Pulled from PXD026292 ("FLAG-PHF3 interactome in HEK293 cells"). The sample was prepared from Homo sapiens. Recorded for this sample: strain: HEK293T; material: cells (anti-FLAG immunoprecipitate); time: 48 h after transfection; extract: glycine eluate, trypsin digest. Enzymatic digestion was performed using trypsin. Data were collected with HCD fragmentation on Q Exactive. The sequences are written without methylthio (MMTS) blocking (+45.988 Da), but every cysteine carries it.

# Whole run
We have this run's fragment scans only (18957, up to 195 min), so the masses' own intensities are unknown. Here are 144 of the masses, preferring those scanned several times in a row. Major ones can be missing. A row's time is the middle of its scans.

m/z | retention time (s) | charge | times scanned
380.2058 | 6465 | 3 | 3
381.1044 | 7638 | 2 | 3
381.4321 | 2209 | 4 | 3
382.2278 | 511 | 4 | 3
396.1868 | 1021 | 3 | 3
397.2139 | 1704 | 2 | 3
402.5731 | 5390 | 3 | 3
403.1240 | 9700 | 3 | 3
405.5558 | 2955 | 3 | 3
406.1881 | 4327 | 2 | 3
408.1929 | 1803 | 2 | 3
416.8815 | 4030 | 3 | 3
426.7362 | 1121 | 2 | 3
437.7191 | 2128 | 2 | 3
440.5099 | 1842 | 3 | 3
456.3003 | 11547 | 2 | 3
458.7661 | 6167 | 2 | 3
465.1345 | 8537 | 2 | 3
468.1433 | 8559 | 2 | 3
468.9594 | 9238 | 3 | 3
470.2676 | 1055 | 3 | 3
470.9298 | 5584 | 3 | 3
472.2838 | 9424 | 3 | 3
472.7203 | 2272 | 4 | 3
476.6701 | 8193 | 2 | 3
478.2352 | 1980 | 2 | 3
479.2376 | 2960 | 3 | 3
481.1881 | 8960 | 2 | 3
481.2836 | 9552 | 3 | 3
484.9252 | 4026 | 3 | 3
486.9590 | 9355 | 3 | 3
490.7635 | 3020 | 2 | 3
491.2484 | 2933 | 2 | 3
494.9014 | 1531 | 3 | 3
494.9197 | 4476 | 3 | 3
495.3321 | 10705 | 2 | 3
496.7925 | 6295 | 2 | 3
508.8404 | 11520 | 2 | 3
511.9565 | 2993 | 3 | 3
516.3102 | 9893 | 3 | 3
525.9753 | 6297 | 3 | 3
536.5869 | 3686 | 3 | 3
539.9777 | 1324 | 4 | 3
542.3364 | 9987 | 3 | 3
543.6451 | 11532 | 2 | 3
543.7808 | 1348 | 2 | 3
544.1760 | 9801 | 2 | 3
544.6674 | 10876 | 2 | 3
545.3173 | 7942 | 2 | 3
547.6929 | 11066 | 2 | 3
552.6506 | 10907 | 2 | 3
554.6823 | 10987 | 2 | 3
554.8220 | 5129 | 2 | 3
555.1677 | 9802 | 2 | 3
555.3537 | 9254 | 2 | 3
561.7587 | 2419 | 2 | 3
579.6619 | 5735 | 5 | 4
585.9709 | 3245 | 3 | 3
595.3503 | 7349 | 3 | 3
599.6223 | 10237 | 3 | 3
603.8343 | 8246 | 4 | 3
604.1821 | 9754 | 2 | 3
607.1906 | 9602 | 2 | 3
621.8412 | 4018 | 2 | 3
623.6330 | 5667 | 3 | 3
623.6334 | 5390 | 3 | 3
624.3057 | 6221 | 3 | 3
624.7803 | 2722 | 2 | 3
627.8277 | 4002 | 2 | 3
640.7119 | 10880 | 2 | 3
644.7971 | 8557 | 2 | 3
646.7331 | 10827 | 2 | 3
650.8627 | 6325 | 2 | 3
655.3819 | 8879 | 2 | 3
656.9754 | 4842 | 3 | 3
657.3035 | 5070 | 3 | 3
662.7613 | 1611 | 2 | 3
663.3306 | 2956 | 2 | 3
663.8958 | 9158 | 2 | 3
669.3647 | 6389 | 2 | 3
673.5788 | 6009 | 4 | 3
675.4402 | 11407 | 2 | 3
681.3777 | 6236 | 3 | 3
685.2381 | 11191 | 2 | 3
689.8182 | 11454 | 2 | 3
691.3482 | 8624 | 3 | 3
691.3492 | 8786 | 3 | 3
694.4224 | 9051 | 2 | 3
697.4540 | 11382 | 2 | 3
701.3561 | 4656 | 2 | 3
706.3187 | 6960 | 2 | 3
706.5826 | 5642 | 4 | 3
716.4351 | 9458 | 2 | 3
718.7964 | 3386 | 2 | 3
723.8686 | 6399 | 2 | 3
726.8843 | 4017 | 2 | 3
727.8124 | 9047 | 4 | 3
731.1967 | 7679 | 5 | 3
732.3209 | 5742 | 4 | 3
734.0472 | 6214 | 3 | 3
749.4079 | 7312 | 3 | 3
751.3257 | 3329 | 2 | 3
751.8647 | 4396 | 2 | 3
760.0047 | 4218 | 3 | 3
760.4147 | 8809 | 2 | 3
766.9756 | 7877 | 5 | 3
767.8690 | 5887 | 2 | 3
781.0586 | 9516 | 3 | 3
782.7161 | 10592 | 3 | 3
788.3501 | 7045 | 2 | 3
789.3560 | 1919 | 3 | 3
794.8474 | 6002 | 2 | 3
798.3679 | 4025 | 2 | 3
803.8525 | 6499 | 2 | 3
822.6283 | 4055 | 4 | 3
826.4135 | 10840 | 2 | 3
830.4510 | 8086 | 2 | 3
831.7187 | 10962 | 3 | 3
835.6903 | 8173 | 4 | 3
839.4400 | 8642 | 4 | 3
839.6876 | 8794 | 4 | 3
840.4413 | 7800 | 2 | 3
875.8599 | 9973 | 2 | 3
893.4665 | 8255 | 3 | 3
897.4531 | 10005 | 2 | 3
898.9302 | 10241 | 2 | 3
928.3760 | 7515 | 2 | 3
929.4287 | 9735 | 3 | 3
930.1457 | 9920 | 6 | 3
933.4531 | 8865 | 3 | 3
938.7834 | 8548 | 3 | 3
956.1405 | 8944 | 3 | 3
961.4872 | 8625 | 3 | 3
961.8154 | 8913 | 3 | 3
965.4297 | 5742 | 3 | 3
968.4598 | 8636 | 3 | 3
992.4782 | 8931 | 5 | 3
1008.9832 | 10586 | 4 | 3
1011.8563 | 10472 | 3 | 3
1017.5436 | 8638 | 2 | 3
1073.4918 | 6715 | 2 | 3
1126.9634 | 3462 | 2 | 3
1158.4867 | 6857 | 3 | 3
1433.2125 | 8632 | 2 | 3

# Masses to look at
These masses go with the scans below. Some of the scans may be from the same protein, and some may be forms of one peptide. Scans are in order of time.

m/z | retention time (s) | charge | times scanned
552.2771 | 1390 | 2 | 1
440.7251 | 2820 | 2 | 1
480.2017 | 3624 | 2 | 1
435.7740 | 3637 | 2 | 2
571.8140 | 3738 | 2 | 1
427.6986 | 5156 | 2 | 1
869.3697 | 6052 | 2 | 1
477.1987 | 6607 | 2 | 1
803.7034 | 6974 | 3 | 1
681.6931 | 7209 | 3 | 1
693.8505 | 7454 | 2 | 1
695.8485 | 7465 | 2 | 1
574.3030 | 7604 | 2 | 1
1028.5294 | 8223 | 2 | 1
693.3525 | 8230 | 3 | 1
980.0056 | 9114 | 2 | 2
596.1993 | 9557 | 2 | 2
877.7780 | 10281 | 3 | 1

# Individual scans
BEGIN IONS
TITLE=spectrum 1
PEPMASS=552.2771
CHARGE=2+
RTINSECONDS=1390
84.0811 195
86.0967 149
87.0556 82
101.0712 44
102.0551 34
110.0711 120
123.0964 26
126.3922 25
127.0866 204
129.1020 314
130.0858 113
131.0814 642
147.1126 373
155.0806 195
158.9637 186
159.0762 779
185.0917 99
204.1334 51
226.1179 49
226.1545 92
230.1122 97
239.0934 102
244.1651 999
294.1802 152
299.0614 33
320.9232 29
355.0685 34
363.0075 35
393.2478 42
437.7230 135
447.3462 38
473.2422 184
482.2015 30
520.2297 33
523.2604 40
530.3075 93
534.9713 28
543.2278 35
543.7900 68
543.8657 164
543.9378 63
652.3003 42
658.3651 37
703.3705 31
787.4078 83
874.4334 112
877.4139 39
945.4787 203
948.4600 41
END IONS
Peak assignments:
147.1126 → y1 +K
294.1802 → y2 +F
393.2478 → y3 +V
530.3075 → y4 +H
658.3651 → y5 +Q
787.4078 → y6 +E
874.4334 → y7 +S
437.7230 → y7²⁺
945.4787 → y8 +A
473.2422 → y8²⁺
159.0762 → b2 +SA
230.1122 → b3 +A
129.1020 → y1-H2O
130.0858 → y1-NH3
131.0814 → a2
482.2015 → internal SEQH
84.0811 → imm. K-NH3
101.0712 → imm. Q
102.0551 → imm. E
110.0711 → imm. H
Best candidate: SAASEQHVFK - 0.99

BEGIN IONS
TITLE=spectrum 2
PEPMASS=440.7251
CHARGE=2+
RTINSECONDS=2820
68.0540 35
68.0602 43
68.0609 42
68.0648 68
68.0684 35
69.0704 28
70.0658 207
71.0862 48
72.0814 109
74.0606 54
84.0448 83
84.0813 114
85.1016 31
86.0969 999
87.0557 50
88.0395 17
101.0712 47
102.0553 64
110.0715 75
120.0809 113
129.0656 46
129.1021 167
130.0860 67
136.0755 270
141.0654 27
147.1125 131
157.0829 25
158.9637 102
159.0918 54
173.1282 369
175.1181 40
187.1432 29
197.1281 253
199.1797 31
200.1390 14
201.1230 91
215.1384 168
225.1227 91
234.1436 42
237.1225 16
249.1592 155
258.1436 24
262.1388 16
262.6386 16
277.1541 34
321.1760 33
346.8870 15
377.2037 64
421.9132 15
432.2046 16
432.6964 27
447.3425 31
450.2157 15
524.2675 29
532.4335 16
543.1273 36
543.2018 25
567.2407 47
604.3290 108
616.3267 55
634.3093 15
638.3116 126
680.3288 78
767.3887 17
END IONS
Peak assignments:
147.1125 → y1 +K
234.1436 → y2 +S
321.1760 → y3 +S
450.2157 → y4 +E
680.3288 → y6 +VM
201.1230 → b2 +LS
129.1021 → y1-H2O
130.0860 → y1-NH3
432.2046 → y4-H2O
173.1282 → a2
72.0814 → imm. V
84.0448 → imm. E-H2O
84.0813 → imm. K-NH3
86.0969 → imm. L/I
102.0553 → imm. E
Best candidate: LSVMESSK - 0.75

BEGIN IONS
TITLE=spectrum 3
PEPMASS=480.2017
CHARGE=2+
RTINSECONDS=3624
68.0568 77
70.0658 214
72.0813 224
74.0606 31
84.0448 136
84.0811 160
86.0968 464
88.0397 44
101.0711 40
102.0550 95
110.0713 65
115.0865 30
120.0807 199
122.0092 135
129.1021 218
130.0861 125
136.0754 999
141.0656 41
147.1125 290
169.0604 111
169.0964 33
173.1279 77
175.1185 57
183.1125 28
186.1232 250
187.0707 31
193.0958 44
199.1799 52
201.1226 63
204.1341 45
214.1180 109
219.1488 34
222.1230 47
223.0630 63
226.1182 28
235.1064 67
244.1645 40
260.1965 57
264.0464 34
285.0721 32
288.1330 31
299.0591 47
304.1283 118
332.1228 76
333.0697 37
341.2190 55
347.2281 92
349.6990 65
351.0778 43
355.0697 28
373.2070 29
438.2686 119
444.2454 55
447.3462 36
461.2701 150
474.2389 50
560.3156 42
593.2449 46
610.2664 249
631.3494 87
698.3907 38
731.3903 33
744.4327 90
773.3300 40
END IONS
Peak assignments:
147.1125 → y1 +K
260.1965 → y2 +L
347.2281 → y3 +S
461.2701 → y4 +N
610.2664 → y5 +C
773.3300 → y6 +Y
187.0707 → b2 +EG
129.1021 → y1-H2O
130.0861 → y1-NH3
444.2454 → y4-NH3
593.2449 → y5-NH3
169.0604 → b2-H2O
332.1228 → b3-H2O
102.0550 → a1
173.1279 → internal SL-CO
183.1125 → internal SL-H2O
201.1226 → internal SL
264.0464 → internal CN
333.0697 → internal CNS-H2O
351.0778 → internal CNS
84.0448 → imm. E-H2O
84.0811 → imm. K-NH3
86.0968 → imm. L/I
136.0754 → imm. Y
Best candidate: EGYCNSLK - 0.99

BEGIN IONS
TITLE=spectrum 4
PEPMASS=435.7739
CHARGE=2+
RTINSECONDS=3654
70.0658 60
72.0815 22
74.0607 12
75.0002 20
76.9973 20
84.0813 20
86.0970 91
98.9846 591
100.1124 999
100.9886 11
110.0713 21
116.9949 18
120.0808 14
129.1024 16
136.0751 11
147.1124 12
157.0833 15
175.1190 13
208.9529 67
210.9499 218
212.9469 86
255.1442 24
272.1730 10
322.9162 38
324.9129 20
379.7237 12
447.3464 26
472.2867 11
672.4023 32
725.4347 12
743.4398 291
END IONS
Peak assignments: nothing assigned
Best candidate: unknown

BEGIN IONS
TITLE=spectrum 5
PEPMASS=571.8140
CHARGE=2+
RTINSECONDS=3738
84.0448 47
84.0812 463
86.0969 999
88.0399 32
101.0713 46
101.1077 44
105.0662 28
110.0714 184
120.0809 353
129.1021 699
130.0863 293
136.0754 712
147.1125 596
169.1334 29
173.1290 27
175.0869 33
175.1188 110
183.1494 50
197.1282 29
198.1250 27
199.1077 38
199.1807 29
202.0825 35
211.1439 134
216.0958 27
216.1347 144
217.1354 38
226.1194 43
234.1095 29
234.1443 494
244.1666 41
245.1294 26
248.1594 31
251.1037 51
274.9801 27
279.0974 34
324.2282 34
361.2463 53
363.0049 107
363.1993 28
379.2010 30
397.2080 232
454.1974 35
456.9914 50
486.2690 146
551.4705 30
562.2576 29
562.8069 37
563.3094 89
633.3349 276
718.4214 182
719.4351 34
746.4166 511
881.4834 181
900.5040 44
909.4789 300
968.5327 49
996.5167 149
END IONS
Peak assignments:
147.1125 → y1 +K
234.1443 → y2 +S
397.2080 → y3 +Y
486.2690 → b4
633.3349 → b5 +F
746.4166 → b6 +I
909.4789 → b7 +Y
996.5167 → b8 +S
129.1021 → y1-H2O
130.0863 → y1-NH3
216.1347 → y2-H2O
379.2010 → y3-H2O
718.4214 → a6
881.4834 → a7
562.8069 → p-H2O²⁺
251.1037 → internal YS
84.0448 → imm. E-H2O
84.0812 → imm. K-NH3
86.0969 → imm. L/I
101.1077 → imm. K
120.0809 → imm. F
136.0754 → imm. Y
217.1354 → y2-H2O isotope
Best candidate: RLSEFIYSK - 0.99

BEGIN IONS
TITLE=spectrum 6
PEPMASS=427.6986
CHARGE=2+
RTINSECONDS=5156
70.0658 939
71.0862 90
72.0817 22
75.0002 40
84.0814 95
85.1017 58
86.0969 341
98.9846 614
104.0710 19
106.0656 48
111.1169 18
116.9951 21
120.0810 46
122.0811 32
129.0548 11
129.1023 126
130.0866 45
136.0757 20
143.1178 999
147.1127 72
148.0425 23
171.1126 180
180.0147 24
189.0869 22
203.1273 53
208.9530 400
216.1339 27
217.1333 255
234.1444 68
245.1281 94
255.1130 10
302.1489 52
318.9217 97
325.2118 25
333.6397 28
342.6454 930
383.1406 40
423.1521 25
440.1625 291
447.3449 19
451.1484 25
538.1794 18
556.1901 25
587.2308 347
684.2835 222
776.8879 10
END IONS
Peak assignments:
147.1127 → y1 +K
234.1444 → y2 +S
383.1406 → y3 +C
440.1625 → y4 +G
587.2308 → y5 +F
684.2835 → y6 +P
342.6454 → y6²⁺
171.1126 → b2 +GL
129.1023 → y1-H2O
130.0866 → y1-NH3
216.1339 → y2-H2O
333.6397 → y6-H2O²⁺
143.1178 → a2
217.1333 → internal PF-CO
245.1281 → internal PF
302.1489 → internal PFG
451.1484 → internal PFGC
538.1794 → internal PFGCS
70.0658 → imm. P
84.0814 → imm. K-NH3
86.0969 → imm. L/I
120.0810 → imm. F
Best candidate: GLPFGCSK - 0.99

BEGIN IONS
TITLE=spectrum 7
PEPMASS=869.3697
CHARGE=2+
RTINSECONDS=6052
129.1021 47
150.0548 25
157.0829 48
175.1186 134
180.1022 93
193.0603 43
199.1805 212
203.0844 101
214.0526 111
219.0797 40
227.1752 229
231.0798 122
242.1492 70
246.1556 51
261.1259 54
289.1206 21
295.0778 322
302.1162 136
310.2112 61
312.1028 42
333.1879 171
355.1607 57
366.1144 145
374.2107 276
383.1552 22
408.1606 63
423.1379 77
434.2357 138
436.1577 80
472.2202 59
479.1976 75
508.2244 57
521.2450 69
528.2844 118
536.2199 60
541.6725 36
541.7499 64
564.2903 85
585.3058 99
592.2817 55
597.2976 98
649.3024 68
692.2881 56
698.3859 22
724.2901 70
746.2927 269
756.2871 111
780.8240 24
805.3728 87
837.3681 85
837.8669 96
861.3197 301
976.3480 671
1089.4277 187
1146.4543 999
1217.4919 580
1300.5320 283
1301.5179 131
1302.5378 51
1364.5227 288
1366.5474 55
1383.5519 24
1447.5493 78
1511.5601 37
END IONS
Peak assignments:
175.1186 → y1 +R
246.1556 → y2 +A
333.1879 → y3 +S
434.2357 → y4 +T
597.2976 → y5 +Y
746.2927 → y6 +C
861.3197 → y7 +D
976.3480 → y8 +D
1089.4277 → y9 +I
1146.4543 → y10 +G
1217.4919 → y11 +A
1364.5227 → y12 +M(+15.99)
1511.5601 → y13 +M(+15.99)
756.2871 → y13²⁺
227.1752 → b2 +LL
374.2107 → b3 +M(+15.99)
521.2450 → b4 +M(+15.99)
592.2817 → b5 +A
649.3024 → b6 +G
536.2199 → y9-H2O²⁺
1300.5320 → y12-CH4SO
310.2112 → b3-CH4SO
528.2844 → b5-CH4SO
585.3058 → b6-CH4SO
698.3859 → b7-CH4SO
199.1805 → a2
564.2903 → a5
837.3681 → p-CH4SO²⁺
219.0797 → internal M(+15.99)A
242.1492 → internal AGI
261.1259 → internal LM(+15.99)
295.0778 → internal M(+15.99)M(+15.99)
366.1144 → internal M(+15.99)M(+15.99)A
408.1606 → internal LM(+15.99)M(+15.99)
423.1379 → internal M(+15.99)M(+15.99)AG
479.1976 → internal LM(+15.99)M(+15.99)A
837.8669 → p-CH4SO²⁺ isotope
Best candidate: LLM(+15.99)M(+15.99)AGIDDCYTSAR - 0.99

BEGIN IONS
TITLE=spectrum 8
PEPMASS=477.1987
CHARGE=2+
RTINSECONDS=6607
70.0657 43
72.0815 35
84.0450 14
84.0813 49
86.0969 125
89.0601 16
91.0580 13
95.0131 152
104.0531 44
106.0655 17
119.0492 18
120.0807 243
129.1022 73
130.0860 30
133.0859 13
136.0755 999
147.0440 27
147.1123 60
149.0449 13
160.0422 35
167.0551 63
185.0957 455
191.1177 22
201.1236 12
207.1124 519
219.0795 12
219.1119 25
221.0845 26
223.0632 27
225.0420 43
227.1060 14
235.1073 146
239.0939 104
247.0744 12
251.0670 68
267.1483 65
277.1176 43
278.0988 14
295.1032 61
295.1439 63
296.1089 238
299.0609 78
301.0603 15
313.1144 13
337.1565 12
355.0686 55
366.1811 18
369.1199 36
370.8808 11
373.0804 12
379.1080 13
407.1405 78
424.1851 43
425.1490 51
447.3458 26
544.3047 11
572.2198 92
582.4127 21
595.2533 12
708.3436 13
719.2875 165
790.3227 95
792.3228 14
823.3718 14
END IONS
Peak assignments:
147.1123 → y1 +K
296.1089 → y2 +C
425.1490 → y3 +E
572.2198 → y4 +F
719.2875 → y5 +F
790.3227 → y6 +A
235.1073 → b2 +YA
129.1022 → y1-H2O
130.0860 → y1-NH3
407.1405 → y3-H2O
278.0988 → y4-NH3²⁺
207.1124 → a2
191.1177 → internal AF-CO
219.1119 → internal AF
267.1483 → internal FF-CO
277.1176 → internal FE
295.1439 → internal FF
366.1811 → internal AFF
424.1851 → internal FFE
84.0450 → imm. E-H2O
84.0813 → imm. K-NH3
120.0807 → imm. F
136.0755 → imm. Y
Best candidate: YAFFECK - 0.99

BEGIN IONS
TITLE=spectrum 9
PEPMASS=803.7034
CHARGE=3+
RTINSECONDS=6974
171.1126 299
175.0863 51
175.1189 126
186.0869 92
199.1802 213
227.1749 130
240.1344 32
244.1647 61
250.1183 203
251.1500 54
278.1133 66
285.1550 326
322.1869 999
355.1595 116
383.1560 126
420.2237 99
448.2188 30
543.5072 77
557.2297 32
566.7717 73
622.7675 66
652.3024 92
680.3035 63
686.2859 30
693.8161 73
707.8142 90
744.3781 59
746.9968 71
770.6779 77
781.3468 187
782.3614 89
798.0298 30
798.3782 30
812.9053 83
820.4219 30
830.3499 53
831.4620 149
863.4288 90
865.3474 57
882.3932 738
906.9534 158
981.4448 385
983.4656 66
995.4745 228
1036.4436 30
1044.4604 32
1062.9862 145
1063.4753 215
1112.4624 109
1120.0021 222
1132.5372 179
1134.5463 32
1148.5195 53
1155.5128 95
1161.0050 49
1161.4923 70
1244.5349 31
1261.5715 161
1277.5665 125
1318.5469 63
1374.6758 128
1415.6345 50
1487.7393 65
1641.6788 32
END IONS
Peak assignments:
175.1189 → y1 +R
322.1869 → y2 +F
680.3035 → y5 +NED
781.3468 → y6 +T
882.3932 → y7 +T
995.4745 → y8 +I
1132.5372 → y9 +H
566.7717 → y9²⁺
1261.5715 → y10 +E
1374.6758 → y11 +L
1487.7393 → y12 +L
744.3781 → y12²⁺
812.9053 → y13²⁺ +H
863.4288 → y14²⁺ +T
906.9534 → y15²⁺ +S
981.4448 → y16²⁺ +C
1062.9862 → y17²⁺ +Y
1120.0021 → y18²⁺ +N
746.9968 → y18³⁺
1155.5128 → y19²⁺ +A
770.6779 → y19³⁺
171.1126 → b2 +VA
285.1550 → b3 +N
448.2188 → b4 +Y
1148.5195 → b10
1277.5665 → b11 +E
707.8142 → b12²⁺ +H
1044.4604 → b18²⁺
420.2237 → a4
798.0298 → p-NH3³⁺
186.0869 → internal AN
199.1802 → internal LL-CO
227.1749 → internal LL
250.1183 → internal NY-CO
251.1500 → internal HL
278.1133 → internal NY
Best candidate: VANYCSTHLLEHITTNEDFR - 0.99

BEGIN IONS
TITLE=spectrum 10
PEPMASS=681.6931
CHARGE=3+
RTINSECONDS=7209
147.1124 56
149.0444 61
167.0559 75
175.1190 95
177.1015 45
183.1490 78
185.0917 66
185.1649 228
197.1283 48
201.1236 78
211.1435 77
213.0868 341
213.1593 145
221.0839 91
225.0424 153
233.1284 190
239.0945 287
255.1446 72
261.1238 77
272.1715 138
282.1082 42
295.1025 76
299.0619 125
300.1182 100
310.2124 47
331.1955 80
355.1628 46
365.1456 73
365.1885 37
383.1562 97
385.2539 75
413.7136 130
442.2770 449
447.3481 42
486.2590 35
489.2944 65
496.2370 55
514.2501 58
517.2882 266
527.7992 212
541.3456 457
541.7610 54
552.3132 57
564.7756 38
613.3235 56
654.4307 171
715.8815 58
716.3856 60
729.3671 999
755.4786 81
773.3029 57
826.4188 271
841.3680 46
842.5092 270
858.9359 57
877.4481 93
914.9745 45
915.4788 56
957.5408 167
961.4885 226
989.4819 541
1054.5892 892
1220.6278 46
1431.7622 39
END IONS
Peak assignments:
175.1190 → y1 +R
272.1715 → y2 +P
385.2539 → y3 +L
442.2770 → y4 +G
541.3456 → y5 +V
654.4307 → y6 +L
755.4786 → y7 +T
842.5092 → y8 +S
957.5408 → y9 +D
1054.5892 → y10 +P
527.7992 → y10²⁺
517.2882 → b4
729.3671 → b6 +PD
365.1885 → b6²⁺
826.4188 → b7 +P
413.7136 → b7²⁺
989.4819 → b8 +Y
255.1446 → y2-NH3
877.4481 → b16-H2O²⁺
489.2944 → a4
961.4885 → a8
183.1490 → internal LP-CO
185.0917 → internal PD-CO
185.1649 → internal LV-CO
197.1283 → internal VP
211.1435 → internal LP
213.0868 → internal PD
213.1593 → internal LV
233.1284 → internal PY-CO
261.1238 → internal PY
282.1082 → internal PDS-H2O
300.1182 → internal PDS
514.2501 → internal PDSTL
613.3235 → internal PDSTLV
Best candidate: RFNVPDPYPDSTLVGLPR - 0.99

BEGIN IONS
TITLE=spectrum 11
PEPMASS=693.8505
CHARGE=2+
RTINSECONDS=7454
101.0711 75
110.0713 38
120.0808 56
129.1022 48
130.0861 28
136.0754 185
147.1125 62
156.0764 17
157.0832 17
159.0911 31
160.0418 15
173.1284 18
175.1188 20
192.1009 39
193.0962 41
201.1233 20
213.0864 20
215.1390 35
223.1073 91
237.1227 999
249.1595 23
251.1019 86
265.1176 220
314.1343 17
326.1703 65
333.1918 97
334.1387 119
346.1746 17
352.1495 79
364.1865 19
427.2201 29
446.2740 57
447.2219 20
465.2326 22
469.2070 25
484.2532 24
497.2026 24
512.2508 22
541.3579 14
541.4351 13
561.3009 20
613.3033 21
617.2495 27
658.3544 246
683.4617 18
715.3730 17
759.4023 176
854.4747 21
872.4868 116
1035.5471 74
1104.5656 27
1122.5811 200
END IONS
Peak assignments:
147.1125 → y1 +K
333.1918 → y2 +W
446.2740 → y3 +L
561.3009 → y4 +D
658.3544 → y5 +P
759.4023 → y6 +T
872.4868 → y7 +L
1035.5471 → y8 +Y
1122.5811 → y9 +S
265.1176 → b2 +TY
352.1495 → b3 +S
129.1022 → y1-H2O
130.0861 → y1-NH3
854.4747 → y7-H2O
1104.5656 → y9-H2O
334.1387 → b3-H2O
497.2026 → b4-H2O
237.1227 → a2
213.0864 → internal PD
215.1390 → internal LT
223.1073 → internal YS-CO
251.1019 → internal YS
314.1343 → internal TPD
326.1703 → internal PDL
346.1746 → internal SYL-H2O
364.1865 → internal SYL
427.2201 → internal LTPD
465.2326 → internal SYLT
512.2508 → internal PDLW
136.0754 → imm. Y
159.0911 → imm. W
Best candidate: TYSYLTPDLWK - 0.99

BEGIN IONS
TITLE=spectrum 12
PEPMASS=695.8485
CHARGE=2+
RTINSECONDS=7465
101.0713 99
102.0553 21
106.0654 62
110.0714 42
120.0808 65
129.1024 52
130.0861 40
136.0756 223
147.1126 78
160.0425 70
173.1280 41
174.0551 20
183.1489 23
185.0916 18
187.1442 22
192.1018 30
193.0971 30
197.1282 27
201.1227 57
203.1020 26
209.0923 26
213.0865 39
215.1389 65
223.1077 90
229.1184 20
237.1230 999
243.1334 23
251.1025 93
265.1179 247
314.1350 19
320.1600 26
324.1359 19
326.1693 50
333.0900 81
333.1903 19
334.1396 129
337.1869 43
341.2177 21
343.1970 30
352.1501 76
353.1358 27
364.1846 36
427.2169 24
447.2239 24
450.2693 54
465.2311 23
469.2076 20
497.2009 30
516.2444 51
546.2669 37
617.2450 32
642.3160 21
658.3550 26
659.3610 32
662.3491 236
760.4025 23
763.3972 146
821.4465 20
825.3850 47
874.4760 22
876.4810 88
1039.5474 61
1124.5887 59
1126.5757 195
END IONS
Against scan 11, this peptide measures about 4.00 Da heavier. The peaks in common include scan 11's b2, b3 and y1. Shifted by that mass: scan 11's y2 to 337.1869, y3 to 450.2693, y5 to 662.3491, y6 to 763.3972, y7 to 876.4810.
Peak assignments:
147.1126 → y1 +K
337.1869 → y2 +W(+3.99)
450.2693 → y3 +L
662.3491 → y5 +PD
763.3972 → y6 +T
876.4810 → y7 +L
1039.5474 → y8 +Y
1126.5757 → y9 +S
265.1179 → b2 +TY
352.1501 → b3 +S
129.1024 → y1-H2O
130.0861 → y1-NH3
320.1600 → y2-NH3
334.1396 → b3-H2O
497.2009 → b4-H2O
237.1230 → a2
185.0916 → internal PD-CO
187.1442 → internal LT-CO
197.1282 → internal LT-H2O
201.1227 → internal DL-CO
213.0865 → internal PD
215.1389 → internal LT
223.1077 → internal YS-CO
229.1184 → internal DL
251.1025 → internal YS
314.1350 → internal TPD
326.1693 → internal PDL
364.1846 → internal SYL
427.2169 → internal LTPD
465.2311 → internal SYLT
516.2444 → internal PDLW(+3.99)
136.0756 → imm. Y
Best candidate: TYSYLTPDLW(+3.99)K - 0.90

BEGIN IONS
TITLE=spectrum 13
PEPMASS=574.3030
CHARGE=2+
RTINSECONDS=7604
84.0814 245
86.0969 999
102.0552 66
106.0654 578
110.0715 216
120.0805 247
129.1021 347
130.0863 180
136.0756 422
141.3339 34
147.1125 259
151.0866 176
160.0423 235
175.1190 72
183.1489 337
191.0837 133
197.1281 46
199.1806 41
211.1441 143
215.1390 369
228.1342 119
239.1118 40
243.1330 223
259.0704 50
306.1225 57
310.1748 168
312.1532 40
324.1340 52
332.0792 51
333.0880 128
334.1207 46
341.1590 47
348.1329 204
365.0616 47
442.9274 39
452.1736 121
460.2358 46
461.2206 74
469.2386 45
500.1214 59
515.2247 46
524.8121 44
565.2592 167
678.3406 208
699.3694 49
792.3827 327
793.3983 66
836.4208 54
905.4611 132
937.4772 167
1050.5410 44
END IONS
Peak assignments:
175.1190 → y1 +R
452.1736 → y3 +QC
565.2592 → y4 +I
678.3406 → y5 +L
792.3827 → y6 +N
905.4611 → y7 +I
243.1330 → b2 +EL
102.0552 → a1
215.1390 → a2
86.0969 → imm. L/I
Best candidate: ELINLIQCR - 0.99

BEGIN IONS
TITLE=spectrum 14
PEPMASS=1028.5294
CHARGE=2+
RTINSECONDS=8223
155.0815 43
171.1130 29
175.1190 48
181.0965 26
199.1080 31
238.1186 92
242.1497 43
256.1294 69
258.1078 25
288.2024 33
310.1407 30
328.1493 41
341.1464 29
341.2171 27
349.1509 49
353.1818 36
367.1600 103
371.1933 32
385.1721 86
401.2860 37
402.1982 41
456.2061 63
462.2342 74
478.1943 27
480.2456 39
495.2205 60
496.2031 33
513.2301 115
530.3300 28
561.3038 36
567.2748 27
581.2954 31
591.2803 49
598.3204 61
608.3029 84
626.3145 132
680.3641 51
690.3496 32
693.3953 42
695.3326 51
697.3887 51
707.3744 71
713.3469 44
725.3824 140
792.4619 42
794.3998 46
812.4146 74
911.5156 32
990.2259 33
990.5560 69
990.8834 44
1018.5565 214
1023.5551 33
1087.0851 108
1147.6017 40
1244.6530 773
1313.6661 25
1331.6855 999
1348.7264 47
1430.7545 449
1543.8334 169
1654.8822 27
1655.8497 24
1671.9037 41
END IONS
Peak assignments:
175.1190 → y1 +R
288.2024 → y2 +L
401.2860 → y3 +I
530.3300 → y4 +E
693.3953 → y5 +Y
792.4619 → y6 +V
1018.5565 → y8 +PE
1147.6017 → y9 +E
1244.6530 → y10 +P
1331.6855 → y11 +S
1430.7545 → y12 +V
1543.8334 → y13 +L
1671.9037 → y14 +Q
155.0815 → b2 +GP
256.1294 → b3 +T
385.1721 → b4 +E
513.2301 → b5 +Q
626.3145 → b6 +L
725.3824 → b7 +V
812.4146 → b8 +S
1313.6661 → y11-H2O
1654.8822 → y14-NH3
238.1186 → b3-H2O
367.1600 → b4-H2O
495.2205 → b5-H2O
496.2031 → b5-NH3
608.3029 → b6-H2O
707.3744 → b7-H2O
794.3998 → b8-H2O
598.3204 → a6
697.3887 → a7
171.1130 → internal PT-CO
181.0965 → internal PT-H2O
199.1080 → internal PT
242.1497 → internal QL
258.1078 → internal EQ
310.1407 → internal PTE-H2O
328.1493 → internal PTE
341.2171 → internal QLV
353.1818 → internal EQL-H2O
371.1933 → internal EQL
456.2061 → internal PTEQ
Best candidate: GPTEQLVSPEPEVYEILR - 0.99

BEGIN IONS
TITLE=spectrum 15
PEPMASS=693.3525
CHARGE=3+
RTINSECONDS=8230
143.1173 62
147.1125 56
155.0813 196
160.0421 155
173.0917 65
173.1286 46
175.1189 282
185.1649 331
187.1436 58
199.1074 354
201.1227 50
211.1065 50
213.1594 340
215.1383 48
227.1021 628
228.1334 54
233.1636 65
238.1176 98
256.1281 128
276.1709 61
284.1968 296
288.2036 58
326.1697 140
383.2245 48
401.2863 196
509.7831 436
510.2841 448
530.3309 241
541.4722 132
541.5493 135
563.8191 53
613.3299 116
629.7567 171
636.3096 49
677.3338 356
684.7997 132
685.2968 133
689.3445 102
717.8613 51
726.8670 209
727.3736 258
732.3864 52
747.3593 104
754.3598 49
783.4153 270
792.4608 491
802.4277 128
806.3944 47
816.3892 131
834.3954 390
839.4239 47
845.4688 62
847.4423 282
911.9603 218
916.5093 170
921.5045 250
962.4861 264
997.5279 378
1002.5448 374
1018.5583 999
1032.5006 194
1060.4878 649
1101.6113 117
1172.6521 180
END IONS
Against scan 14, this peptide measures about 21.99 Da heavier. Recurring here: that scan's b2, b3, y1, y2, y3, y4, y6 and y8.
Peak assignments:
175.1189 → y1 +R
288.2036 → y2 +L
401.2863 → y3 +I
530.3309 → y4 +E
792.4608 → y6 +VY
921.5045 → y7 +E
1018.5583 → y8 +P
509.7831 → y8²⁺
677.3338 → y11²⁺ +SPE(+21.98)
726.8670 → y12²⁺ +V
783.4153 → y13²⁺ +L
847.4423 → y14²⁺ +Q
911.9603 → y15²⁺ +E
962.4861 → y16²⁺ +T
155.0813 → b2 +GP
256.1281 → b3 +T
1060.4878 → b10
717.8613 → y12-H2O²⁺
238.1176 → b3-H2O
228.1334 → a3
1032.5006 → a10
185.1649 → internal LV-CO
199.1074 → internal PT
213.1594 → internal LV
227.1021 → internal PE
326.1697 → internal PEV
510.2841 → y8²⁺ isotope
727.3736 → y12²⁺ isotope
Best candidate: GPTEQLVSPEPEVYEILR and a sodium ion in place of a proton (+21.982 Da), position not fixed by the fragments - 0.90

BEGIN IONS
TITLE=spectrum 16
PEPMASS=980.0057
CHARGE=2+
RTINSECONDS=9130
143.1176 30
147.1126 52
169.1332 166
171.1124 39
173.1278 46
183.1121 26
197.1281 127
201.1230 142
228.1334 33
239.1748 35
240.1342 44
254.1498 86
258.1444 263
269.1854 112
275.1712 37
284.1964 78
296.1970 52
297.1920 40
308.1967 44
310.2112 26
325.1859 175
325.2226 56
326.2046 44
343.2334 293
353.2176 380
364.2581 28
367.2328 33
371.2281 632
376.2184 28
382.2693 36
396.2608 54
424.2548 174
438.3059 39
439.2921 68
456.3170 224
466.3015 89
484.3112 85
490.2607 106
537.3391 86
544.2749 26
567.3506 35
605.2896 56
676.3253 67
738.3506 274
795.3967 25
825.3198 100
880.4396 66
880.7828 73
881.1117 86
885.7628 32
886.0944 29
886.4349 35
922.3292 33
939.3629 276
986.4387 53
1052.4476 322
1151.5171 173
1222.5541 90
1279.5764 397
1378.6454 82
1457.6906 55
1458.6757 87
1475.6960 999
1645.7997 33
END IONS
Peak assignments:
147.1126 → y1 +K
275.1712 → y3 +GA
376.2184 → y4 +T
490.2607 → y5 +N
605.2896 → y6 +D
676.3253 → y7 +A
825.3198 → y8 +C
939.3629 → y9 +N
1052.4476 → y10 +I
1151.5171 → y11 +V
1222.5541 → y12 +A
1279.5764 → y13 +G
1378.6454 → y14 +V
1475.6960 → y15 +P
738.3506 → y15²⁺
1645.7997 → y17 +GL
201.1230 → b2 +IS
371.2281 → b4 +LG
484.3112 → b5 +L
258.1444 → y3-NH3
922.3292 → y9-NH3
1457.6906 → y15-H2O
1458.6757 → y15-NH3
183.1121 → b2-H2O
296.1970 → b3-H2O
353.2176 → b4-H2O
466.3015 → b5-H2O
173.1278 → a2
343.2334 → a4
456.3170 → a5
143.1176 → internal LG-CO
169.1332 → internal PV-CO
171.1124 → internal LG
197.1281 → internal PV
228.1334 → internal IN
254.1498 → internal PVG
284.1964 → internal LGL
310.2112 → internal LPV
325.1859 → internal PVGA
367.2328 → internal GLPV
424.2548 → internal PVGAV
537.3391 → internal PVGAVI
Best candidate: ISLGLPVGAVINCADNTGAK - 0.99

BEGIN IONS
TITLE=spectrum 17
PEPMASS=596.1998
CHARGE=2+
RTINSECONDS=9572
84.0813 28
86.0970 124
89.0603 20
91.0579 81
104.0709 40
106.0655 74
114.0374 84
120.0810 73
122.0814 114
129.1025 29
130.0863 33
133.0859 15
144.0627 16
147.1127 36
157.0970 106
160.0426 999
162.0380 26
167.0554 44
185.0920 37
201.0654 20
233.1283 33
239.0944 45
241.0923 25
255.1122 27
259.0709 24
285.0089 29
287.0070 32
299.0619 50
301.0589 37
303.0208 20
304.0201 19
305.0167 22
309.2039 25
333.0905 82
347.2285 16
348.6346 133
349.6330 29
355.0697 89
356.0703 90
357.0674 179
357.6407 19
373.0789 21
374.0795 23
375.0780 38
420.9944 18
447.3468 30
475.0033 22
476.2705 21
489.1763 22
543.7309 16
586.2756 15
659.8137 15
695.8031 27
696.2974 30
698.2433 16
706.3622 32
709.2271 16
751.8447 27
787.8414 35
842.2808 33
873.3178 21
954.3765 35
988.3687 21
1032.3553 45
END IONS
Peak assignments: nothing assigned
Best candidate: unknown

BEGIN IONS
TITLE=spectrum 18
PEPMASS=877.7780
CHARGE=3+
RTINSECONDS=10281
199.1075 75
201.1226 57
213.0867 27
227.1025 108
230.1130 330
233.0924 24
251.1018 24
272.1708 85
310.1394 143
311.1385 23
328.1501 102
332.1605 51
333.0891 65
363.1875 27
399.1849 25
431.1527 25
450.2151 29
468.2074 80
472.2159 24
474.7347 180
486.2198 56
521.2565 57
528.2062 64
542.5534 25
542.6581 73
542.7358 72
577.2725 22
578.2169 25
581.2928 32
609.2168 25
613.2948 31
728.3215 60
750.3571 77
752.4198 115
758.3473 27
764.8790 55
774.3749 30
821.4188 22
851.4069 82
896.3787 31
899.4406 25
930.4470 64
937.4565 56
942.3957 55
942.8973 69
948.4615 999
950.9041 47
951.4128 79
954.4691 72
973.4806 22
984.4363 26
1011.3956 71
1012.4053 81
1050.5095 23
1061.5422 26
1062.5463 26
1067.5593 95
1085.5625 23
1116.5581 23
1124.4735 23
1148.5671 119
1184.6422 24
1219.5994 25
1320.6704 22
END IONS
Peak assignments:
363.1875 → y3 +SEK
450.2151 → y4 +S
521.2565 → y5 +A
750.3571 → y7 +TQ
851.4069 → y8 +T
948.4615 → y9 +P
474.7347 → y9²⁺
1061.5422 → y10 +L
1148.5671 → y11 +S
1219.5994 → y12 +A
1320.6704 → y13 +T
251.1018 → b2 +YS
758.3473 → b6
1085.5625 → b9 +LTL
930.4470 → y9-H2O
764.8790 → y15-H2O²⁺
821.4188 → y16-H2O²⁺
233.0924 → b2-H2O
332.1605 → b3-H2O
954.4691 → b8-H2O
1067.5593 → b9-H2O
199.1075 → internal PT
201.1226 → internal SL
227.1025 → internal PE
230.1130 → internal TQ
310.1394 → internal PET-H2O
328.1501 → internal PET
399.1849 → internal PETA
486.2198 → internal PETAS
1062.5463 → y10 isotope
Best candidate: YSVFNFLTLPETASLPTTQASSEK - 0.99

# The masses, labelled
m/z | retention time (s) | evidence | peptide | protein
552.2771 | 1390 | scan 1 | SAASEQHVFK | DHX38
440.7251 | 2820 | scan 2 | LSVMESSK (uncertain) | -
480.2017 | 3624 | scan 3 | EGYCNSLK | COA5
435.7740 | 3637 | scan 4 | unassigned | -
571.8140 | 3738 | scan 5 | RLSEFIYSK | TASOR
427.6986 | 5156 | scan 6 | GLPFGCSK | HNRNPH1 (or a close relative)
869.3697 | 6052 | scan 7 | LLM(+15.99)M(+15.99)AGIDDCYTSAR | RPS2
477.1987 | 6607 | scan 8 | YAFFECK | COA5
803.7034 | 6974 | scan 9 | VANYCSTHLLEHITTNEDFR | PPM1B
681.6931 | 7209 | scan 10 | RFNVPDPYPDSTLVGLPR | GPATCH1
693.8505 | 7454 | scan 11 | TYSYLTPDLWK | RPS2
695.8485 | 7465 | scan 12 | TYSYLTPDLW(+3.99)K | RPS2
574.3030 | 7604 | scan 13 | ELINLIQCR | TASOR
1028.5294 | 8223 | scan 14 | GPTEQLVSPEPEVYEILR | PPM1B
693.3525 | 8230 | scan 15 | GPTEQLVSPEPEVYEILR with a sodium ion in place of a proton (+21.982 Da) (unlocalised) | PPM1B
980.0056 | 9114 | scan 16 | ISLGLPVGAVINCADNTGAK | RPL23
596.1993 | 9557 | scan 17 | unassigned | -
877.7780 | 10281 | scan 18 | YSVFNFLTLPETASLPTTQASSEK | GPATCH1

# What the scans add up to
- Scans 3 and 8: 2 peptides of Cytochrome c oxidase assembly factor 5 (COA5, Q86WW8). These scans cover residues 44-58 of its 74 residues.
- Scans 5 and 13: 2 peptides of Protein TASOR (TASOR, Q9UK61). These scans cover residues 683-691 and 1060-1068 of its 1670 residues.
- Scans 7, 11 and 12: 2 peptides of Small ribosomal subunit protein uS5 (RPS2, P15880). These scans cover residues 213-227 and 247-257 of its 293 residues.
- Scans 9, 14 and 15: 2 peptides of Protein phosphatase 1B (PPM1B, O75688). These scans cover residues 67-86 and 214-231 of its 479 residues.
- Scans 10 and 18: 2 peptides of G patch domain-containing protein 1 (GPATCH1, Q9BRR8). These scans cover residues 622-639 and 645-668 of its 931 residues.